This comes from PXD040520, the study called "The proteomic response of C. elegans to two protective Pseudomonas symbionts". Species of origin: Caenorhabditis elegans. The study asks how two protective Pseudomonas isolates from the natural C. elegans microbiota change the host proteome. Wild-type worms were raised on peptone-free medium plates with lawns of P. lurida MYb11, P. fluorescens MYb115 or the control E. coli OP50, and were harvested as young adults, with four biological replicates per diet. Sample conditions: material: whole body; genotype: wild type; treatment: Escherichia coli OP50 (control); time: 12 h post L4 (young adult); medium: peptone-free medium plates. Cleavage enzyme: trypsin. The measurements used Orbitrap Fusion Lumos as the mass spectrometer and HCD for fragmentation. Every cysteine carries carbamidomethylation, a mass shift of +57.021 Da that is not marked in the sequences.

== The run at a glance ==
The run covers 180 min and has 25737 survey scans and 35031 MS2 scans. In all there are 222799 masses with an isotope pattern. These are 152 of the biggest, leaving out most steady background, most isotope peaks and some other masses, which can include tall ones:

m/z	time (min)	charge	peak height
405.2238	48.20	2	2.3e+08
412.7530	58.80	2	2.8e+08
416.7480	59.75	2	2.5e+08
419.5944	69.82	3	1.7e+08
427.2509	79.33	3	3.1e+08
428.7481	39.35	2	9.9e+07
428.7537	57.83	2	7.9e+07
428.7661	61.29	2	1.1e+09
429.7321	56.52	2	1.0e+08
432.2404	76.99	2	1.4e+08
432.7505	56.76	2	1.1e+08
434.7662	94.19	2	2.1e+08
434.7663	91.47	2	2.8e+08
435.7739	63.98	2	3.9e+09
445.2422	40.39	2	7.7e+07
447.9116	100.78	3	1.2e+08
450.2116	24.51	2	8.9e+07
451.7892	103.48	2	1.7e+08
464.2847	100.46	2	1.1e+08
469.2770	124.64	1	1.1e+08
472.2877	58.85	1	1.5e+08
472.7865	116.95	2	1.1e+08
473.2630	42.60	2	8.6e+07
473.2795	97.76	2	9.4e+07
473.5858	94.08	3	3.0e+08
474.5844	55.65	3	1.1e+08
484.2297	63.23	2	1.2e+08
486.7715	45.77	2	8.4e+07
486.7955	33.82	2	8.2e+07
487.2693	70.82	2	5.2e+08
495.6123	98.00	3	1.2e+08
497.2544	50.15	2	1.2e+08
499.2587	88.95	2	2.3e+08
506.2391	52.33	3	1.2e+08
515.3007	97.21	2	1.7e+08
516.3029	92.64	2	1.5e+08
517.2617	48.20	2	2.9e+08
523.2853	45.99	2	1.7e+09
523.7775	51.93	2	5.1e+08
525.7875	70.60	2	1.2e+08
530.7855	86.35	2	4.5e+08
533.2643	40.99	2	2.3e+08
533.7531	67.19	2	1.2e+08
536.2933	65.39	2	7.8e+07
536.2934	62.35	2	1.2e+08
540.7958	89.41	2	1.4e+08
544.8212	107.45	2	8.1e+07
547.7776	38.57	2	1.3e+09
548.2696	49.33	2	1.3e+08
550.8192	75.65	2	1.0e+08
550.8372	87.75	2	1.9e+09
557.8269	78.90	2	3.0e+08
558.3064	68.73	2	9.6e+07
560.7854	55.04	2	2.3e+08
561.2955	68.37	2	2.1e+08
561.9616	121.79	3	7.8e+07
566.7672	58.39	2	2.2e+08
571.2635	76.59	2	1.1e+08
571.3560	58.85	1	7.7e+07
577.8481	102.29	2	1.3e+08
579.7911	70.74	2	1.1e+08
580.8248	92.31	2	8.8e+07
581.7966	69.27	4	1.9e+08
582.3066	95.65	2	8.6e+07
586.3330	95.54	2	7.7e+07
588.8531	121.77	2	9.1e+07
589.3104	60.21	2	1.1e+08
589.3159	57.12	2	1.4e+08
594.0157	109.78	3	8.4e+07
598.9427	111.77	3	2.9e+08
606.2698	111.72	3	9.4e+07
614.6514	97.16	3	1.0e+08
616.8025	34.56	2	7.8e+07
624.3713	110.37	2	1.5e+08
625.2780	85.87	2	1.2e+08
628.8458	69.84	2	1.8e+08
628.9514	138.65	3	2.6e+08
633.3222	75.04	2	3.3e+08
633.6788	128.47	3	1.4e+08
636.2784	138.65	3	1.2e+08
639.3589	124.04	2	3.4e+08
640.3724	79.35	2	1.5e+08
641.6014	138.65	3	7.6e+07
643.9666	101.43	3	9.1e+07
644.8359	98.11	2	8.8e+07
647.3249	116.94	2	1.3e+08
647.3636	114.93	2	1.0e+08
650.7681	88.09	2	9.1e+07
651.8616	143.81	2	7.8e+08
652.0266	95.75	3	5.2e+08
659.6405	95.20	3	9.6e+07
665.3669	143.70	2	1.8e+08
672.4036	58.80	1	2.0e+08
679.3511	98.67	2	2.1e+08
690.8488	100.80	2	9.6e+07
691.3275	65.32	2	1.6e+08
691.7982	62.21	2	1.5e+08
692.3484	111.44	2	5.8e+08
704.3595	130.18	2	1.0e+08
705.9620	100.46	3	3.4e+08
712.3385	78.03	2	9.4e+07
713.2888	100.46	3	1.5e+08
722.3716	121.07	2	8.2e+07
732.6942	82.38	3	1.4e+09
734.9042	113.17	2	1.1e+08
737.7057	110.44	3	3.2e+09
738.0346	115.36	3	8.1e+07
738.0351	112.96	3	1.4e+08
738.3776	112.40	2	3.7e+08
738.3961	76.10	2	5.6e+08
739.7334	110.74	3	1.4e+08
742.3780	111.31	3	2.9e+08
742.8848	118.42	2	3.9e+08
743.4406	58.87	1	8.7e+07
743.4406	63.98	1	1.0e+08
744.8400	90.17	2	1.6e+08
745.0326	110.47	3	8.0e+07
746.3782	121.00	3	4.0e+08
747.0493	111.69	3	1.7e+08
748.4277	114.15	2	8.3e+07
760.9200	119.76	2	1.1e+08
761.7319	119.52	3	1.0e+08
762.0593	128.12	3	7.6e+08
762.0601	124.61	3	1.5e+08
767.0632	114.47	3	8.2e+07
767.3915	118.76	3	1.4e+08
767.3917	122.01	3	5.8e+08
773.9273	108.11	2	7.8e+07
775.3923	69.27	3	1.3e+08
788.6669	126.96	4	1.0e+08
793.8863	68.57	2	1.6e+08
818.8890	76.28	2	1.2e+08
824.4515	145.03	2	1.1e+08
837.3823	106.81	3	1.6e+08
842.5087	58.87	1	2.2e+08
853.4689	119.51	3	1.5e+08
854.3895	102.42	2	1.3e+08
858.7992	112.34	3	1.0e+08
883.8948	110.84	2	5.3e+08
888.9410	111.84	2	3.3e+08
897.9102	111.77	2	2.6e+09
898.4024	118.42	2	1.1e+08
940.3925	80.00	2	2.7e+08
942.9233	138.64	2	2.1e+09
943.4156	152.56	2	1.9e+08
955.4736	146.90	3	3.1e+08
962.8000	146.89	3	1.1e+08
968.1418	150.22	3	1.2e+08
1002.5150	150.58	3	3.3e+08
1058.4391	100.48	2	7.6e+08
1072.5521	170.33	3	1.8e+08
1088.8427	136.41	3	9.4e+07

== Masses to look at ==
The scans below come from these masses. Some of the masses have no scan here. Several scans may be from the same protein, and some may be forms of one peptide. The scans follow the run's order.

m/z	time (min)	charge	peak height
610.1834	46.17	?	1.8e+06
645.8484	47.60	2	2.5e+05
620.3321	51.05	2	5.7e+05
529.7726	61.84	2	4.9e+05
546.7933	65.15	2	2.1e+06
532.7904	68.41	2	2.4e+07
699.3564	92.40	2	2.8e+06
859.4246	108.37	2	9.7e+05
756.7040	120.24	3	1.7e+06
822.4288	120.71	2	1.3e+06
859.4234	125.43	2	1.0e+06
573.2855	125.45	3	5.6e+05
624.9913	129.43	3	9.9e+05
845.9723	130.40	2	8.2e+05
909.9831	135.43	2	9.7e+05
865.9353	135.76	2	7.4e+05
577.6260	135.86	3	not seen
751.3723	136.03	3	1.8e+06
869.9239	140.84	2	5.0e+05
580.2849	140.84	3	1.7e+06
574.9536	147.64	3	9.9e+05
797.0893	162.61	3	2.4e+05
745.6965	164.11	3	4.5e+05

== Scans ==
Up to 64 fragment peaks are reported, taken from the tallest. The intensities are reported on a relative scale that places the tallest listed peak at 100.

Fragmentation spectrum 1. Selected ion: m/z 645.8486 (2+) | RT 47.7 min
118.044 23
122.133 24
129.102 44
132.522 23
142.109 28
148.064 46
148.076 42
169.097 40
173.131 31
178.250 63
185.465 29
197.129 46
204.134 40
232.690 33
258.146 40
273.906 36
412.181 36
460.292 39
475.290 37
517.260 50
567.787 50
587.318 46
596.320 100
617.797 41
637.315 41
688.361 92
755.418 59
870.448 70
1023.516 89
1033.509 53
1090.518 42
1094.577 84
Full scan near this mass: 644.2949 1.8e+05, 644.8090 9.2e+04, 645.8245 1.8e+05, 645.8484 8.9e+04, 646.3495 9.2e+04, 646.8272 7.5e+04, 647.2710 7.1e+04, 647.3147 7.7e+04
Candidates: {"VPASSSTSVSAIGK": "90%"}
Fragment matches: y2 204.134, y5 475.290, y11 1023.516, y12 1094.577, y13^2 596.320, b2 197.129, y1-H2O 129.102, y13-H2O^2 587.318, internal-VSA 258.146

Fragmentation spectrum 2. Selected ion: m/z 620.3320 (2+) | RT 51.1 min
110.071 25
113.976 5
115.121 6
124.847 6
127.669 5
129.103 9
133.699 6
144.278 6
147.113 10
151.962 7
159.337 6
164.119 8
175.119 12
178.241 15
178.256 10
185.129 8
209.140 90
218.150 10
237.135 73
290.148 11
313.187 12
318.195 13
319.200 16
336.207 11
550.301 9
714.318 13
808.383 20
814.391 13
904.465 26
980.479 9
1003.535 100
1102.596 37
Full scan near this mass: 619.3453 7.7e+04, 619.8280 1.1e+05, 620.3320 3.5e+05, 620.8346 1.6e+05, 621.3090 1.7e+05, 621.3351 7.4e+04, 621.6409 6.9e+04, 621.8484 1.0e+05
Candidates: {"HVVVDEELTAK": "99%"}
Fragment matches: y1 147.113, y2 218.150, y3 319.200, y8 904.465, y9 1003.535, y10 1102.596, b2 237.135, b3 336.207, b5 550.301, b7 808.383, y1-H2O 129.103, b3-H2O 318.195, a2 209.140, immonium H 110.071

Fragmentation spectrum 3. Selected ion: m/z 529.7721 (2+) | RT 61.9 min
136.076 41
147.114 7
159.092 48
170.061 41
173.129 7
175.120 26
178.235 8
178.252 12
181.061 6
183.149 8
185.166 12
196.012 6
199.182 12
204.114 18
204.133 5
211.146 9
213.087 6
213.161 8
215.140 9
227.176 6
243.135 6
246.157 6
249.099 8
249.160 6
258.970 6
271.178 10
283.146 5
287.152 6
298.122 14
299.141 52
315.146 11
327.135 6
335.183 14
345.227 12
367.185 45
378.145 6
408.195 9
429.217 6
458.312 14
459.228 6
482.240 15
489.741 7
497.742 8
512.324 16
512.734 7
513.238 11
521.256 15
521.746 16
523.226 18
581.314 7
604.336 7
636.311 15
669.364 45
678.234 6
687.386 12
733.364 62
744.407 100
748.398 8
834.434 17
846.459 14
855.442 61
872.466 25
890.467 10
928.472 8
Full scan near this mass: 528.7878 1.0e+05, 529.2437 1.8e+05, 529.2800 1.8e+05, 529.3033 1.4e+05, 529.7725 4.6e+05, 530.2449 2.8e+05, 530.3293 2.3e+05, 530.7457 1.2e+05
Candidates: {"WQGNDIVAR": "99%"}
Fragment matches: y1 175.120, y2 246.157, y3 345.227, y4 458.312, y6 687.386, y7 744.407, y8 872.466, b2 315.146, y6-H2O 669.364, y8-NH3 855.442, b2-NH3 298.122, a2 287.152, precursor-NH3^2 521.256, immonium W 159.092

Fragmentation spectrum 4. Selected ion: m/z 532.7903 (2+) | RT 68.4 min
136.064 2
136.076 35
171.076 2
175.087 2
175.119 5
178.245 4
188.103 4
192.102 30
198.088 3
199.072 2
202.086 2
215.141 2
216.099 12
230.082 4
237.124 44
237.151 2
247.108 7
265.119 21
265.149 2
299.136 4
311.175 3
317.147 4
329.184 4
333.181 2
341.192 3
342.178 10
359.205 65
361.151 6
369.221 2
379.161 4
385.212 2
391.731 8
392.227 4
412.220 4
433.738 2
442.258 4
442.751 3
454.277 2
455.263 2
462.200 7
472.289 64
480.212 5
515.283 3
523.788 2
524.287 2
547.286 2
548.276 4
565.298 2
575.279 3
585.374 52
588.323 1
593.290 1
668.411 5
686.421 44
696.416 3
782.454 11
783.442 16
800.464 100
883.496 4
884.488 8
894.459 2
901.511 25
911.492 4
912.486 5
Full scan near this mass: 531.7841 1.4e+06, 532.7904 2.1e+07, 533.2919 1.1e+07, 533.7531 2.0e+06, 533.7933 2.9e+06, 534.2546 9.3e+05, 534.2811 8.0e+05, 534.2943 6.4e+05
Candidates: {"YTNTLLPSR": "99%"}
Fragment matches: y1 175.119, y3 359.205, y4 472.289, y5 585.374, y6 686.421, y7 800.464, y8 901.511, b2 265.119, b3 379.161, b4 480.212, b5 593.290, y3-H2O 341.192, y3-NH3 342.178, y4-H2O 454.277, y4-NH3 455.263, y6-H2O 668.411, y7-H2O 782.454, y7-NH3 783.442, y7-H2O^2 391.731, y7-NH3^2 392.227, y8-H2O 883.496, y8-NH3 884.488, y8-H2O^2 442.258, y8-NH3^2 442.751, b2-H2O 247.108, b3-H2O 361.151, b4-H2O 462.200, b5-H2O 575.279, a2 237.124, a5 565.298, precursor-H2O^2 523.788, internal-TN-CO 188.103, internal-TN-H2O 198.088, internal-TL 215.141, internal-TN 216.099, internal-TNT-H2O 299.136, internal-TNT 317.147, internal-NTL 329.184, immonium Y 136.076, precursor-H2O^2 13C 524.287

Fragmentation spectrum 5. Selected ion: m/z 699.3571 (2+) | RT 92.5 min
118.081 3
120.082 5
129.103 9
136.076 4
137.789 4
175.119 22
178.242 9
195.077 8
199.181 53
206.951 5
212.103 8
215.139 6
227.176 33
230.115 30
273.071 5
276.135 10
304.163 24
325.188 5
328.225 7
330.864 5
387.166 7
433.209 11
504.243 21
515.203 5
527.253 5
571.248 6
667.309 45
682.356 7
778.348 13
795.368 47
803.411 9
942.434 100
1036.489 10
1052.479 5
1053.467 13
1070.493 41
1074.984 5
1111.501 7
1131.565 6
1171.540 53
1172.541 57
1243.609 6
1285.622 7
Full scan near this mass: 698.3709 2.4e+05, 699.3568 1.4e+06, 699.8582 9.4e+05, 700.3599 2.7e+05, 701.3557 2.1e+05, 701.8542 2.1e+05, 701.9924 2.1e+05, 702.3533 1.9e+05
Candidates: {"LLTQFQYAEER": "99%"}
Fragment matches: y1 175.119, y2 304.163, y3 433.209, y4 504.243, y5 667.309, y6 795.368, y7 942.434, y8 1070.493, y9 1171.540, b2 227.176, b3 328.225, y8-H2O 1052.479, y8-NH3 1053.467, a2 199.181, internal-TQ-H2O 212.103, internal-LT 215.139, internal-TQ 230.115, internal-QF 276.135, immonium F 120.082, immonium Y 136.076, y9 13C 1172.541

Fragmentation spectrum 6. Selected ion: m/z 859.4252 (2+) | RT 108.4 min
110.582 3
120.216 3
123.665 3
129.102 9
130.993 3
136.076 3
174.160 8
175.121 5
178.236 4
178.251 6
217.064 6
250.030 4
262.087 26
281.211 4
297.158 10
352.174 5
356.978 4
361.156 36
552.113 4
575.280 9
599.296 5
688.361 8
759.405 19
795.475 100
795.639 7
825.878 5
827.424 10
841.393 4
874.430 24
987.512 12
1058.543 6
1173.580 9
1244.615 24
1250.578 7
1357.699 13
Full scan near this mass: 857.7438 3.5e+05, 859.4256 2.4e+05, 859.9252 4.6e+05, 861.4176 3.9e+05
Candidates: {"M[Oxidation]NVLADALN[Deamidated]AINNAEK": "99%"}
Fragment matches: y5 575.280, y6 688.361, y7 759.405, y8 874.430, y9 987.512, y10 1058.543, y11 1173.580, y12 1244.615, y13 1357.699, b2 262.087, b3 361.156, y1-H2O 129.102, b3-CH4SO 297.158, precursor-CH4SO^2 827.424

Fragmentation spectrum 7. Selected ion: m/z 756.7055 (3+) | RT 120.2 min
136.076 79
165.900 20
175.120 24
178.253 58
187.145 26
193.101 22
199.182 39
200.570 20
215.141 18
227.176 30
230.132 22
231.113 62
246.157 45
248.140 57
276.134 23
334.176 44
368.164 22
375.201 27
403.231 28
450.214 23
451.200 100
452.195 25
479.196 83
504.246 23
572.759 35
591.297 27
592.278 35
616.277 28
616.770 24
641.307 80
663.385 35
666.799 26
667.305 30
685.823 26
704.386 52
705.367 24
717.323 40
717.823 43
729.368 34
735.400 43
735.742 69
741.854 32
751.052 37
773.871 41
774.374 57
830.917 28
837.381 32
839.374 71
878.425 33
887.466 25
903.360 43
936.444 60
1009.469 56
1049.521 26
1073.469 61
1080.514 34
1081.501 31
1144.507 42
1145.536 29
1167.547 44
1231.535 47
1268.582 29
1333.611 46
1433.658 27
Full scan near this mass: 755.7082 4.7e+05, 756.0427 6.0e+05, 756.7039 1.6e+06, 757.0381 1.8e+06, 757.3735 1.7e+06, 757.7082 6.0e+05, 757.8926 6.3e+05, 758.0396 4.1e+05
Candidates: {"QFGYLILTTSAGIM[Oxidation]DHEEAR": "99%"}
Fragment matches: y1 175.120, y2 246.157, y3 375.201, y4 504.246, y5 641.307, y7 903.360, y7^2 452.195, y9 1073.469, y10 1144.507, y10^2 572.759, y11 1231.535, y11^2 616.277, y12^2 666.799, y13 1433.658, y13^2 717.323, y14^2 773.871, b2 276.134, y7-CH4SO 839.374, y9-CH4SO 1009.469, y10-CH4SO 1080.514, y11-CH4SO 1167.547, y16-NH3^2 878.425, b4-NH3 479.196, b5-H2O 591.297, b5-NH3 592.278, b6-H2O 704.386, b6-NH3 705.367, a2 248.140, internal-LT-CO 187.145, internal-LI-CO 199.182, internal-LT 215.141, internal-LI 227.176, internal-GYL 334.176, internal-FGY 368.164, immonium Y 136.076, y12^2 13C 667.305, y13^2 13C 717.823, y14^2 13C 774.374

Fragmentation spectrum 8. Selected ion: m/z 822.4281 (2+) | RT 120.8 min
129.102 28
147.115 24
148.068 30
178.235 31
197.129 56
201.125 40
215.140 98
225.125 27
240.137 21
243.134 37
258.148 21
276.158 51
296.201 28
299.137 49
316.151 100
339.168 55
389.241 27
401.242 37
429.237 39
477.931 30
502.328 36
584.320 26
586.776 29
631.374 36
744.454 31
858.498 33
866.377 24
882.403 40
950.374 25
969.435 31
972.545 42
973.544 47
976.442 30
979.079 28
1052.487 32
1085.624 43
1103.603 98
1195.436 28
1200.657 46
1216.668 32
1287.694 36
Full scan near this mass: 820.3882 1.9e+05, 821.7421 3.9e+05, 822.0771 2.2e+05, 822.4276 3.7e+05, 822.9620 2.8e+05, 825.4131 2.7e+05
Candidates: {"ELNSDLNNLELLEK": "99%"}
Fragment matches: y1 147.115, y2 276.158, y3 389.241, y4 502.328, y5 631.374, y6 744.454, y7 858.498, y8 972.545, y9 1085.624, y10 1200.657, y11 1287.694, b2 243.134, y1-H2O 129.102, y2-H2O 258.148, b2-H2O 225.125, b3-H2O 339.168, b8-H2O 882.403, a2 215.140, internal-SDL 316.151, y8 13C 973.544

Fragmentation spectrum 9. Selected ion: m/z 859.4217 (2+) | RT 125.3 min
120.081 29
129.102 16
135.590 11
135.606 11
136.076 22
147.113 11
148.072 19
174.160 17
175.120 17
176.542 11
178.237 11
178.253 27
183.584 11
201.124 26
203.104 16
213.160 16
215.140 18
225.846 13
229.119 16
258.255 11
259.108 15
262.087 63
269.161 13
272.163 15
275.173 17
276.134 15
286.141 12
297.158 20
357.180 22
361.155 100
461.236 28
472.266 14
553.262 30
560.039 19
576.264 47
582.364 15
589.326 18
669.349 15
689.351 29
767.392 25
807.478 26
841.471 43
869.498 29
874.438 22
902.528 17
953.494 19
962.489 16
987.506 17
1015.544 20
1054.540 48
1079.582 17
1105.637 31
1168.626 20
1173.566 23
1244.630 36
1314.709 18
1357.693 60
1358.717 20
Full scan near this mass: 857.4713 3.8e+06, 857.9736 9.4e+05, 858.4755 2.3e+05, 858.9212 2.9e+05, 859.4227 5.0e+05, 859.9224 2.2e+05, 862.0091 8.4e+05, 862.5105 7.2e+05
Same precursor as scan 6, but 17 min later. A modification may sit on another residue here, which would move the fragments between the two sites. Shared peaks include scan 6's b2, b3, y8, y9, y11, y12 and y13.
Candidates: {"M[Oxidation]NVLADALNAIN[Deamidated]NAEK": "95%"}
Fragment matches: y1 147.113, y4 461.236, y5 576.264, y6 689.351, y8 874.438, y9 987.506, y11 1173.566, y12 1244.630, y13 1357.693, b2 262.087, b3 361.155, y1-H2O 129.102, b3-CH4SO 297.158

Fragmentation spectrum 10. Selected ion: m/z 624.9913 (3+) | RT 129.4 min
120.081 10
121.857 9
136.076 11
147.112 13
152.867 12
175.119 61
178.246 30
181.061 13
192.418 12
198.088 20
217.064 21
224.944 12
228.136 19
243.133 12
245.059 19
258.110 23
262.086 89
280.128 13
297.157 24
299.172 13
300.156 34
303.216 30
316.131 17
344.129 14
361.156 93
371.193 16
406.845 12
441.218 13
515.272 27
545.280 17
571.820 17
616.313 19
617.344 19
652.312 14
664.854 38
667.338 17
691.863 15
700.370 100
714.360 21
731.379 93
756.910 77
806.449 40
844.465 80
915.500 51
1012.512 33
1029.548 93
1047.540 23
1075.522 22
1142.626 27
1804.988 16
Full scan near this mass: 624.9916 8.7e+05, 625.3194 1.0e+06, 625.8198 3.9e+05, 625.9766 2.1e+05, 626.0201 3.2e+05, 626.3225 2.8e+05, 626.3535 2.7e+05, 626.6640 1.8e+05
Against scan 6, this peptide measures about 155.12 Da heavier. Shared peaks include that scan's b2 and b3. Moved by the same mass: scan 6's y8 to 1029.548 (y9 here), y9 to 1142.626 (y10 here).
Candidates: {"M[Oxidation]NVLADALNAINNAEKR": "99%"}
Fragment matches: y1 175.119, y2 303.216, y5 617.344, y6 731.379, y7 844.465, y8 915.500, y9 1029.548, y9^2 515.272, y10 1142.626, y10^2 571.820, y12^2 664.854, y13^2 700.370, y14^2 756.910, y15^2 806.449, b2 262.086, b3 361.156, b5 545.280, y6-NH3 714.360, y9-NH3 1012.512, y13-NH3^2 691.863, b2-CH4SO 198.088, b2-NH3 245.059, b3-CH4SO 297.157, b3-NH3 344.129, b7-CH4SO 667.338, internal-LN 228.136, internal-ADA 258.110, internal-ALN 299.172, internal-LAD 300.156, internal-LADA 371.193

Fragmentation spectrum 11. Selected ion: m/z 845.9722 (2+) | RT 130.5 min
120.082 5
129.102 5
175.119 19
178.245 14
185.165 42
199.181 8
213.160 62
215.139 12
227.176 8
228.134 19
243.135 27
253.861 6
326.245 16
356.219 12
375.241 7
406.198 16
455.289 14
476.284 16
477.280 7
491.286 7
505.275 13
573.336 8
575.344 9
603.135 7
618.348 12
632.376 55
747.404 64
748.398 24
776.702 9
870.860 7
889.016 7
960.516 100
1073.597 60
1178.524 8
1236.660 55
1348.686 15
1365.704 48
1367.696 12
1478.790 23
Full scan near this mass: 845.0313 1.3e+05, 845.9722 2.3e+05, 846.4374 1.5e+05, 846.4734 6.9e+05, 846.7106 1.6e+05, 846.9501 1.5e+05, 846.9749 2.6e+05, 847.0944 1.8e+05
Candidates: {"VLIEYLNVDGVTTVR": "99%"}
Fragment matches: y1 175.119, y4 476.284, y6 632.376, y7 747.404, y9 960.516, y10 1073.597, y11 1236.660, y12 1365.704, y13 1478.790, b2 213.160, b3 326.245, b4 455.289, b5 618.348, y12-NH3 1348.686, a2 185.165, internal-LI-CO 199.181, internal-IE-CO 215.139, internal-LI 227.176, internal-LN 228.134, internal-IE 243.135, internal-LIE 356.219, internal-IEY 406.198

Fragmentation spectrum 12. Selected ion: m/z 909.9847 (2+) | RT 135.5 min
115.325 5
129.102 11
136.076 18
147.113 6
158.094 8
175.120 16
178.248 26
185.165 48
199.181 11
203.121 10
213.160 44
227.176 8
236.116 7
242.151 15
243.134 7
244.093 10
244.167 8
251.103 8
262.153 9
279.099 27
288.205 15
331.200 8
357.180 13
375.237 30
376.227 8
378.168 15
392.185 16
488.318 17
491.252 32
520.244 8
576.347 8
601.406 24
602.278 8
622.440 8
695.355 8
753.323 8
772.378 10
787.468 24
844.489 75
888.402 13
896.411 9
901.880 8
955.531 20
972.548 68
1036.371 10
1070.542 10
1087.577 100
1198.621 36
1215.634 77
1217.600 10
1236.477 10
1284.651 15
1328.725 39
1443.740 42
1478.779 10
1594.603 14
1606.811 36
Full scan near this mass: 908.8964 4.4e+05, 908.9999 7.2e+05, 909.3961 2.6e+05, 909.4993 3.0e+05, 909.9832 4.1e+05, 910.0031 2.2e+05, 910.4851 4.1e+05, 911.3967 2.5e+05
Candidates: {"LVYDLQDQGGELLSLR": "99%"}
Fragment matches: y1 175.120, y2 288.205, y3 375.237, y4 488.318, y5 601.406, y7 787.468, y8 844.489, y9 972.548, y10 1087.577, y11 1215.634, y12 1328.725, y13 1443.740, y14 1606.811, b2 213.160, b3 376.227, b4 491.252, y1-NH3 158.094, y9-NH3 955.531, y10-NH3 1070.542, y11-NH3 1198.621, a2 185.165, internal-LL-CO 199.181, internal-LL 227.176, internal-LQ 242.151, internal-EL 243.134, internal-QD 244.093, internal-YD-CO 251.103, internal-YD 279.099, internal-DLQ 357.180, internal-VYD 378.168, internal-YDL 392.185, internal-YDLQ 520.244, immonium Y 136.076

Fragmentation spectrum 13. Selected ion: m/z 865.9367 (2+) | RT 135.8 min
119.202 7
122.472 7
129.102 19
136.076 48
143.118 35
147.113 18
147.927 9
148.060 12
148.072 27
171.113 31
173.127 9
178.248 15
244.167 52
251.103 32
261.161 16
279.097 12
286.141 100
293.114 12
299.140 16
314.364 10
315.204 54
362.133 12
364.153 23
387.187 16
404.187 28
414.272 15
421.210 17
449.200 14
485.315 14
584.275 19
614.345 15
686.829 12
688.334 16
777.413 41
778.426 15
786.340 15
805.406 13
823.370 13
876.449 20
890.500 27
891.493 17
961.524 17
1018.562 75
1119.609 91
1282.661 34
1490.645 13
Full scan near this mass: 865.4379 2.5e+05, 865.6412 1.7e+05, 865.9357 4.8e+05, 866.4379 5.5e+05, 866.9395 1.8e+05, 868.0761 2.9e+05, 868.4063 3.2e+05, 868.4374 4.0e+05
Candidates: {"GLDYYTGAIYEAVAPK": "99%"}
Fragment matches: y1 147.113, y2 244.167, y3 315.204, y4 414.272, y5 485.315, y6 614.345, y7 777.413, y8 890.500, y9 961.524, y10 1018.562, y11 1119.609, y12 1282.661, b2 171.113, b3 286.141, b4 449.200, y1-H2O 129.102, b8-H2O 823.370, a2 143.118, a4 421.210, internal-DY-CO 251.103, internal-DY 279.097, internal-YE 293.114, internal-YEA 364.153, immonium Y 136.076

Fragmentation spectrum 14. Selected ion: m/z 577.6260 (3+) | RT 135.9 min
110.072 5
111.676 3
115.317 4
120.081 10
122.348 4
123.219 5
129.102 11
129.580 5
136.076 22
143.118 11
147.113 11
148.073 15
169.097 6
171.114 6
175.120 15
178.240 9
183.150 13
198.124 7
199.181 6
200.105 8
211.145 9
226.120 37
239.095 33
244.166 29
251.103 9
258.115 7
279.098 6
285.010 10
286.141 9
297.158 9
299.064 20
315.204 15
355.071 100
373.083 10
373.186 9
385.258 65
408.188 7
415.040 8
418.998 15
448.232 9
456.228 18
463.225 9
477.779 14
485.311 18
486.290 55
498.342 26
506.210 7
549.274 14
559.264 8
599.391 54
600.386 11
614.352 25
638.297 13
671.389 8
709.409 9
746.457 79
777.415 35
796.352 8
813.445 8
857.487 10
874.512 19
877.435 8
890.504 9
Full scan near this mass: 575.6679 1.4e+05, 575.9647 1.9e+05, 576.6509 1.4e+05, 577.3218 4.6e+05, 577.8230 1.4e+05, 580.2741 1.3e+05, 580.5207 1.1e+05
The same neutral mass as scan 13, at another charge and at about the same time. The peaks in common include scan 13's b3, y1, y2, y3, y5, y6, y7 and y8.
Candidates: {"GLDYYTGAIYEAVAPK": "99%"}
Fragment matches: y1 147.113, y2 244.166, y3 315.204, y5 485.311, y6 614.352, y7 777.415, y8 890.504, b2 171.114, b3 286.141, y1-H2O 129.102, a2 143.118, immonium Y 136.076

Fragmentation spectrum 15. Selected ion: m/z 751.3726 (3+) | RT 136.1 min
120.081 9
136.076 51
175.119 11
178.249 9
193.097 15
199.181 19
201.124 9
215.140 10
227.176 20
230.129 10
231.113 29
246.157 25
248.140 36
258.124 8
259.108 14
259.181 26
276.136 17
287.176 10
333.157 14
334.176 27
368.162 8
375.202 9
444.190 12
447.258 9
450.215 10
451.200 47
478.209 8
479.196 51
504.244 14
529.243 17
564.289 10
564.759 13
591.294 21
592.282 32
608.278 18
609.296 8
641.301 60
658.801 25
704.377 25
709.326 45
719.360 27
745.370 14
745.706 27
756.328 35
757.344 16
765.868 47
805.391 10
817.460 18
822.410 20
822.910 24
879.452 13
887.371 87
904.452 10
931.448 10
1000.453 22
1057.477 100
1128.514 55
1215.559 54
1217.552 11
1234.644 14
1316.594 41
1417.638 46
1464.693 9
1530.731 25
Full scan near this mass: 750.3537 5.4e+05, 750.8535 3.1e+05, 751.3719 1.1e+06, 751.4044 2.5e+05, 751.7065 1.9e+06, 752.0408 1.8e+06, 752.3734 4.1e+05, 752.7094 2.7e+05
Relative to scan 7, the neutral mass is about 16.00 Da lighter. Shared peaks include scan 7's b2, y1, y2, y3, y4 and y5. Shifted by that mass, divided by the ion's charge: that scan's y7 to 887.371, y7^2 to 444.190, y9 to 1057.477, y10 to 1128.514, y10^2 to 564.759.
Candidates: {"QFGYLILTTSAGIMDHEEAR": "99%"}
Fragment matches: y1 175.119, y2 246.157, y3 375.202, y4 504.244, y5 641.301, y6 756.328, y7 887.371, y7^2 444.190, y8 1000.453, y9 1057.477, y9^2 529.243, y10 1128.514, y10^2 564.759, y11 1215.559, y11^2 608.278, y12 1316.594, y12^2 658.801, y13 1417.638, y13^2 709.326, y14 1530.731, y14^2 765.868, y15^2 822.410, b2 276.136, b3 333.157, b2-H2O 258.124, b2-NH3 259.108, b4-H2O 478.209, b4-NH3 479.196, b5-H2O 591.294, b5-NH3 592.282, b6-H2O 704.377, b7-H2O 817.460, b12-H2O 1234.644, a2 248.140, precursor-H2O^3 745.370, precursor-NH3^3 745.706, internal-LI-CO 199.181, internal-LT 215.140, internal-LI 227.176, internal-GYL 334.176, internal-FGY 368.162, immonium F 120.081, immonium Y 136.076, y15^2 13C 822.910

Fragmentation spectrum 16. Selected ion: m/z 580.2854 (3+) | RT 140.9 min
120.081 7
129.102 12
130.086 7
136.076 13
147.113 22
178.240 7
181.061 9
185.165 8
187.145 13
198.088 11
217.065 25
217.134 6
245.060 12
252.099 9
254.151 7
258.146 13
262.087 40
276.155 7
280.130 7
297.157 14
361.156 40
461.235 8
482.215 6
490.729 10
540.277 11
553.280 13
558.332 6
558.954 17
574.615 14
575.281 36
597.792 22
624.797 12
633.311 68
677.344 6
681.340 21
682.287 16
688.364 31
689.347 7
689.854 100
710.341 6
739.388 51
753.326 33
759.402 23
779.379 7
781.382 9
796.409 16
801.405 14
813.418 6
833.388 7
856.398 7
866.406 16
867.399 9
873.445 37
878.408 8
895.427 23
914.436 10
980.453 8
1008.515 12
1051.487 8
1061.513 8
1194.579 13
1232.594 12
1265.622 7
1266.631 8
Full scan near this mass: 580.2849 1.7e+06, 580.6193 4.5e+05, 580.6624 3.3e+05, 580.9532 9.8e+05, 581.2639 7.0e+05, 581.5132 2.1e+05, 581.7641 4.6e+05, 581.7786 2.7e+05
Relative to scan 6, this peptide measures about 21.00 Da heavier. Recurring here: that scan's b2, b3, y5, y6 and y7. Moved by the same mass: that scan's y11 to 1194.579, y12 to 1265.622.
Candidates: {"M[Oxidation]NVLADALNAINNAEK plus a sodium ion in place of a proton (+21.982 Da), site not determined": "90%"}
Fragment matches: y1 147.113, y2 276.155, y4 461.235, y5 575.281, y6 688.364, y7 759.402, y8 873.445, y11 1194.579, y11^2 597.792, y12 1265.622, y12^2 633.311, y13^2 689.854, y14^2 739.388, y15^2 796.409, b2 262.087, b3 361.156, b6 682.287, b7 753.326, b8 866.406, b9 980.453, b10 1051.487, y1-H2O 129.102, y1-NH3 130.086, y2-H2O 258.146, y12-NH3^2 624.797, y13-NH3^2 681.340, b2-CH4SO 198.088, b2-NH3 245.060, b3-CH4SO 297.157, precursor-CH4SO^3 558.954, precursor-NH3^3 574.615, y12 13C 1266.631

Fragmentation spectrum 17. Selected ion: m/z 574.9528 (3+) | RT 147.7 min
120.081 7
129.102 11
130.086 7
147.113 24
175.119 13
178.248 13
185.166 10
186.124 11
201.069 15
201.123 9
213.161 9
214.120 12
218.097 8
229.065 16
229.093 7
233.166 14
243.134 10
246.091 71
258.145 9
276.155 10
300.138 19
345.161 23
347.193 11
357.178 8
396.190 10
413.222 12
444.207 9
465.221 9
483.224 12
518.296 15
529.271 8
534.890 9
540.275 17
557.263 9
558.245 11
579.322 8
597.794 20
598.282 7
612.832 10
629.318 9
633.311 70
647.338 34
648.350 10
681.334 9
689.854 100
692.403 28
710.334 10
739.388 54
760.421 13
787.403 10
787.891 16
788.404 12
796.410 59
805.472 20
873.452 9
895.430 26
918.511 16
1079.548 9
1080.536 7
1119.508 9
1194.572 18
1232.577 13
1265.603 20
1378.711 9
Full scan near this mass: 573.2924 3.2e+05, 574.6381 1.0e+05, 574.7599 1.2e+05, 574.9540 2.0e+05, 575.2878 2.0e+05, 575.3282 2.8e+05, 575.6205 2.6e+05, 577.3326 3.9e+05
Candidates: no confident match

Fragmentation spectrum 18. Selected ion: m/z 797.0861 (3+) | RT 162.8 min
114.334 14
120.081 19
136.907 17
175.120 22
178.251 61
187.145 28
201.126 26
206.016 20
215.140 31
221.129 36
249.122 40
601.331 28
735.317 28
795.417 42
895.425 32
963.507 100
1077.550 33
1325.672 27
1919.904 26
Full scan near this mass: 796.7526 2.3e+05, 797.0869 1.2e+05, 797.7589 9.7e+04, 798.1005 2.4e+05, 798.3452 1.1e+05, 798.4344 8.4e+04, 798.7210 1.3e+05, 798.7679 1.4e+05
Candidates: not identified

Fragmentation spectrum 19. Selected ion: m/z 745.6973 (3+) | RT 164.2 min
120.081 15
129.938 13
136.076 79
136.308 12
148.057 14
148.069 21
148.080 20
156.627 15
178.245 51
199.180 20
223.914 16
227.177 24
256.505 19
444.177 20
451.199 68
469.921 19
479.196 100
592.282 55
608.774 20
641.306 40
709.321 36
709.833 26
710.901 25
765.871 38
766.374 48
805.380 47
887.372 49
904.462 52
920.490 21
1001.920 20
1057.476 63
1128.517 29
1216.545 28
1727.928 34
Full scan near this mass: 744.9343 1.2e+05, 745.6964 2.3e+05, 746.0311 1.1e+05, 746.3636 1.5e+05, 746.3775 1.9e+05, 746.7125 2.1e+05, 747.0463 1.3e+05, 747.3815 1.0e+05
Relative to scan 15, this peptide measures about 17.03 Da lighter. Shared peaks include that scan's y5, y7, y9, y10, y13^2 and y14^2.
Candidates: {"[Gln->pyro-Glu]-QFGYLILTTSAGIMDHEEAR": "90%"}
Fragment matches: y5 641.306, y7 887.372, y9 1057.476, y10 1128.517, y13^2 709.321, y14^2 765.871, b4 479.196, b5 592.282, a4 451.199, internal-LI-CO 199.180, internal-LI 227.177, immonium F 120.081, immonium Y 136.076, y14^2 13C 766.374

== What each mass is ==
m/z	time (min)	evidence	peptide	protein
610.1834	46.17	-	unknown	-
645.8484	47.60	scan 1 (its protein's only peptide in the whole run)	VPASSSTSVSAIGK	bet-1 (rests on one peptide)
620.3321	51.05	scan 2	HVVVDEELTAK	pat-4
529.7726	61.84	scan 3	WQGNDIVAR	pat-4
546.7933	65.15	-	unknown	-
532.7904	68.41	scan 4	YTNTLLPSR	rps-15a
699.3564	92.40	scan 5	LLTQFQYAEER	hars-1
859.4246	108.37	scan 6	M[Oxidation]NVLADALN[Deamidated]AINNAEK	rps-15a
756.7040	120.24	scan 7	QFGYLILTTSAGIM[Oxidation]DHEEAR	rps-15a
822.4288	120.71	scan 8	ELNSDLNNLELLEK	hars-1
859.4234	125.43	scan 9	M[Oxidation]NVLADALNAIN[Deamidated]NAEK	rps-15a
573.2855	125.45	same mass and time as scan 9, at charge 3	M[Oxidation]NVLADALNAIN[Deamidated]NAEK	rps-15a
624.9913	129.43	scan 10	M[Oxidation]NVLADALNAINNAEKR	rps-15a
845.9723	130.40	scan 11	VLIEYLNVDGVTTVR	hars-1
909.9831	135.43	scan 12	LVYDLQDQGGELLSLR	hars-1
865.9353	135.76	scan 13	GLDYYTGAIYEAVAPK	hars-1
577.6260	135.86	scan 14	GLDYYTGAIYEAVAPK	hars-1
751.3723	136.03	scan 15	QFGYLILTTSAGIMDHEEAR	rps-15a
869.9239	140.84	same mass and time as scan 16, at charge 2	M[Oxidation]NVLADALNAINNAEK with a sodium ion in place of a proton (+21.982 Da); the site is not settled	rps-15a
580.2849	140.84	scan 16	M[Oxidation]NVLADALNAINNAEK with a sodium ion in place of a proton (+21.982 Da); the site is not settled	rps-15a
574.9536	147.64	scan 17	unknown	-
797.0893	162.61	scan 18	unknown	-
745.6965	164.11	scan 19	[Gln->pyro-Glu]-QFGYLILTTSAGIMDHEEAR	rps-15a

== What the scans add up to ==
- Scans 2 and 3: 2 peptides of Integrin-linked protein kinase homolog pat-4 (pat-4, Q9TZC4). These scans cover residues 229-237 and 339-349 of its 466 residues.
- Scans 4, 6, 7, 9, 10, 15, 16 and 19: 4 peptides of Ribosomal Protein, Small subunit (rps-15a, O17218). These scans cover residues 4-20 and 89-117 of its 130 residues.
- Scans 5, 8, 11, 12, 13 and 14: 5 peptides of Histidine--tRNA ligase (hars-1, P34183). These scans cover residues 120-135, 282-295, 317-331, 339-354 and 464-474 of its 521 residues.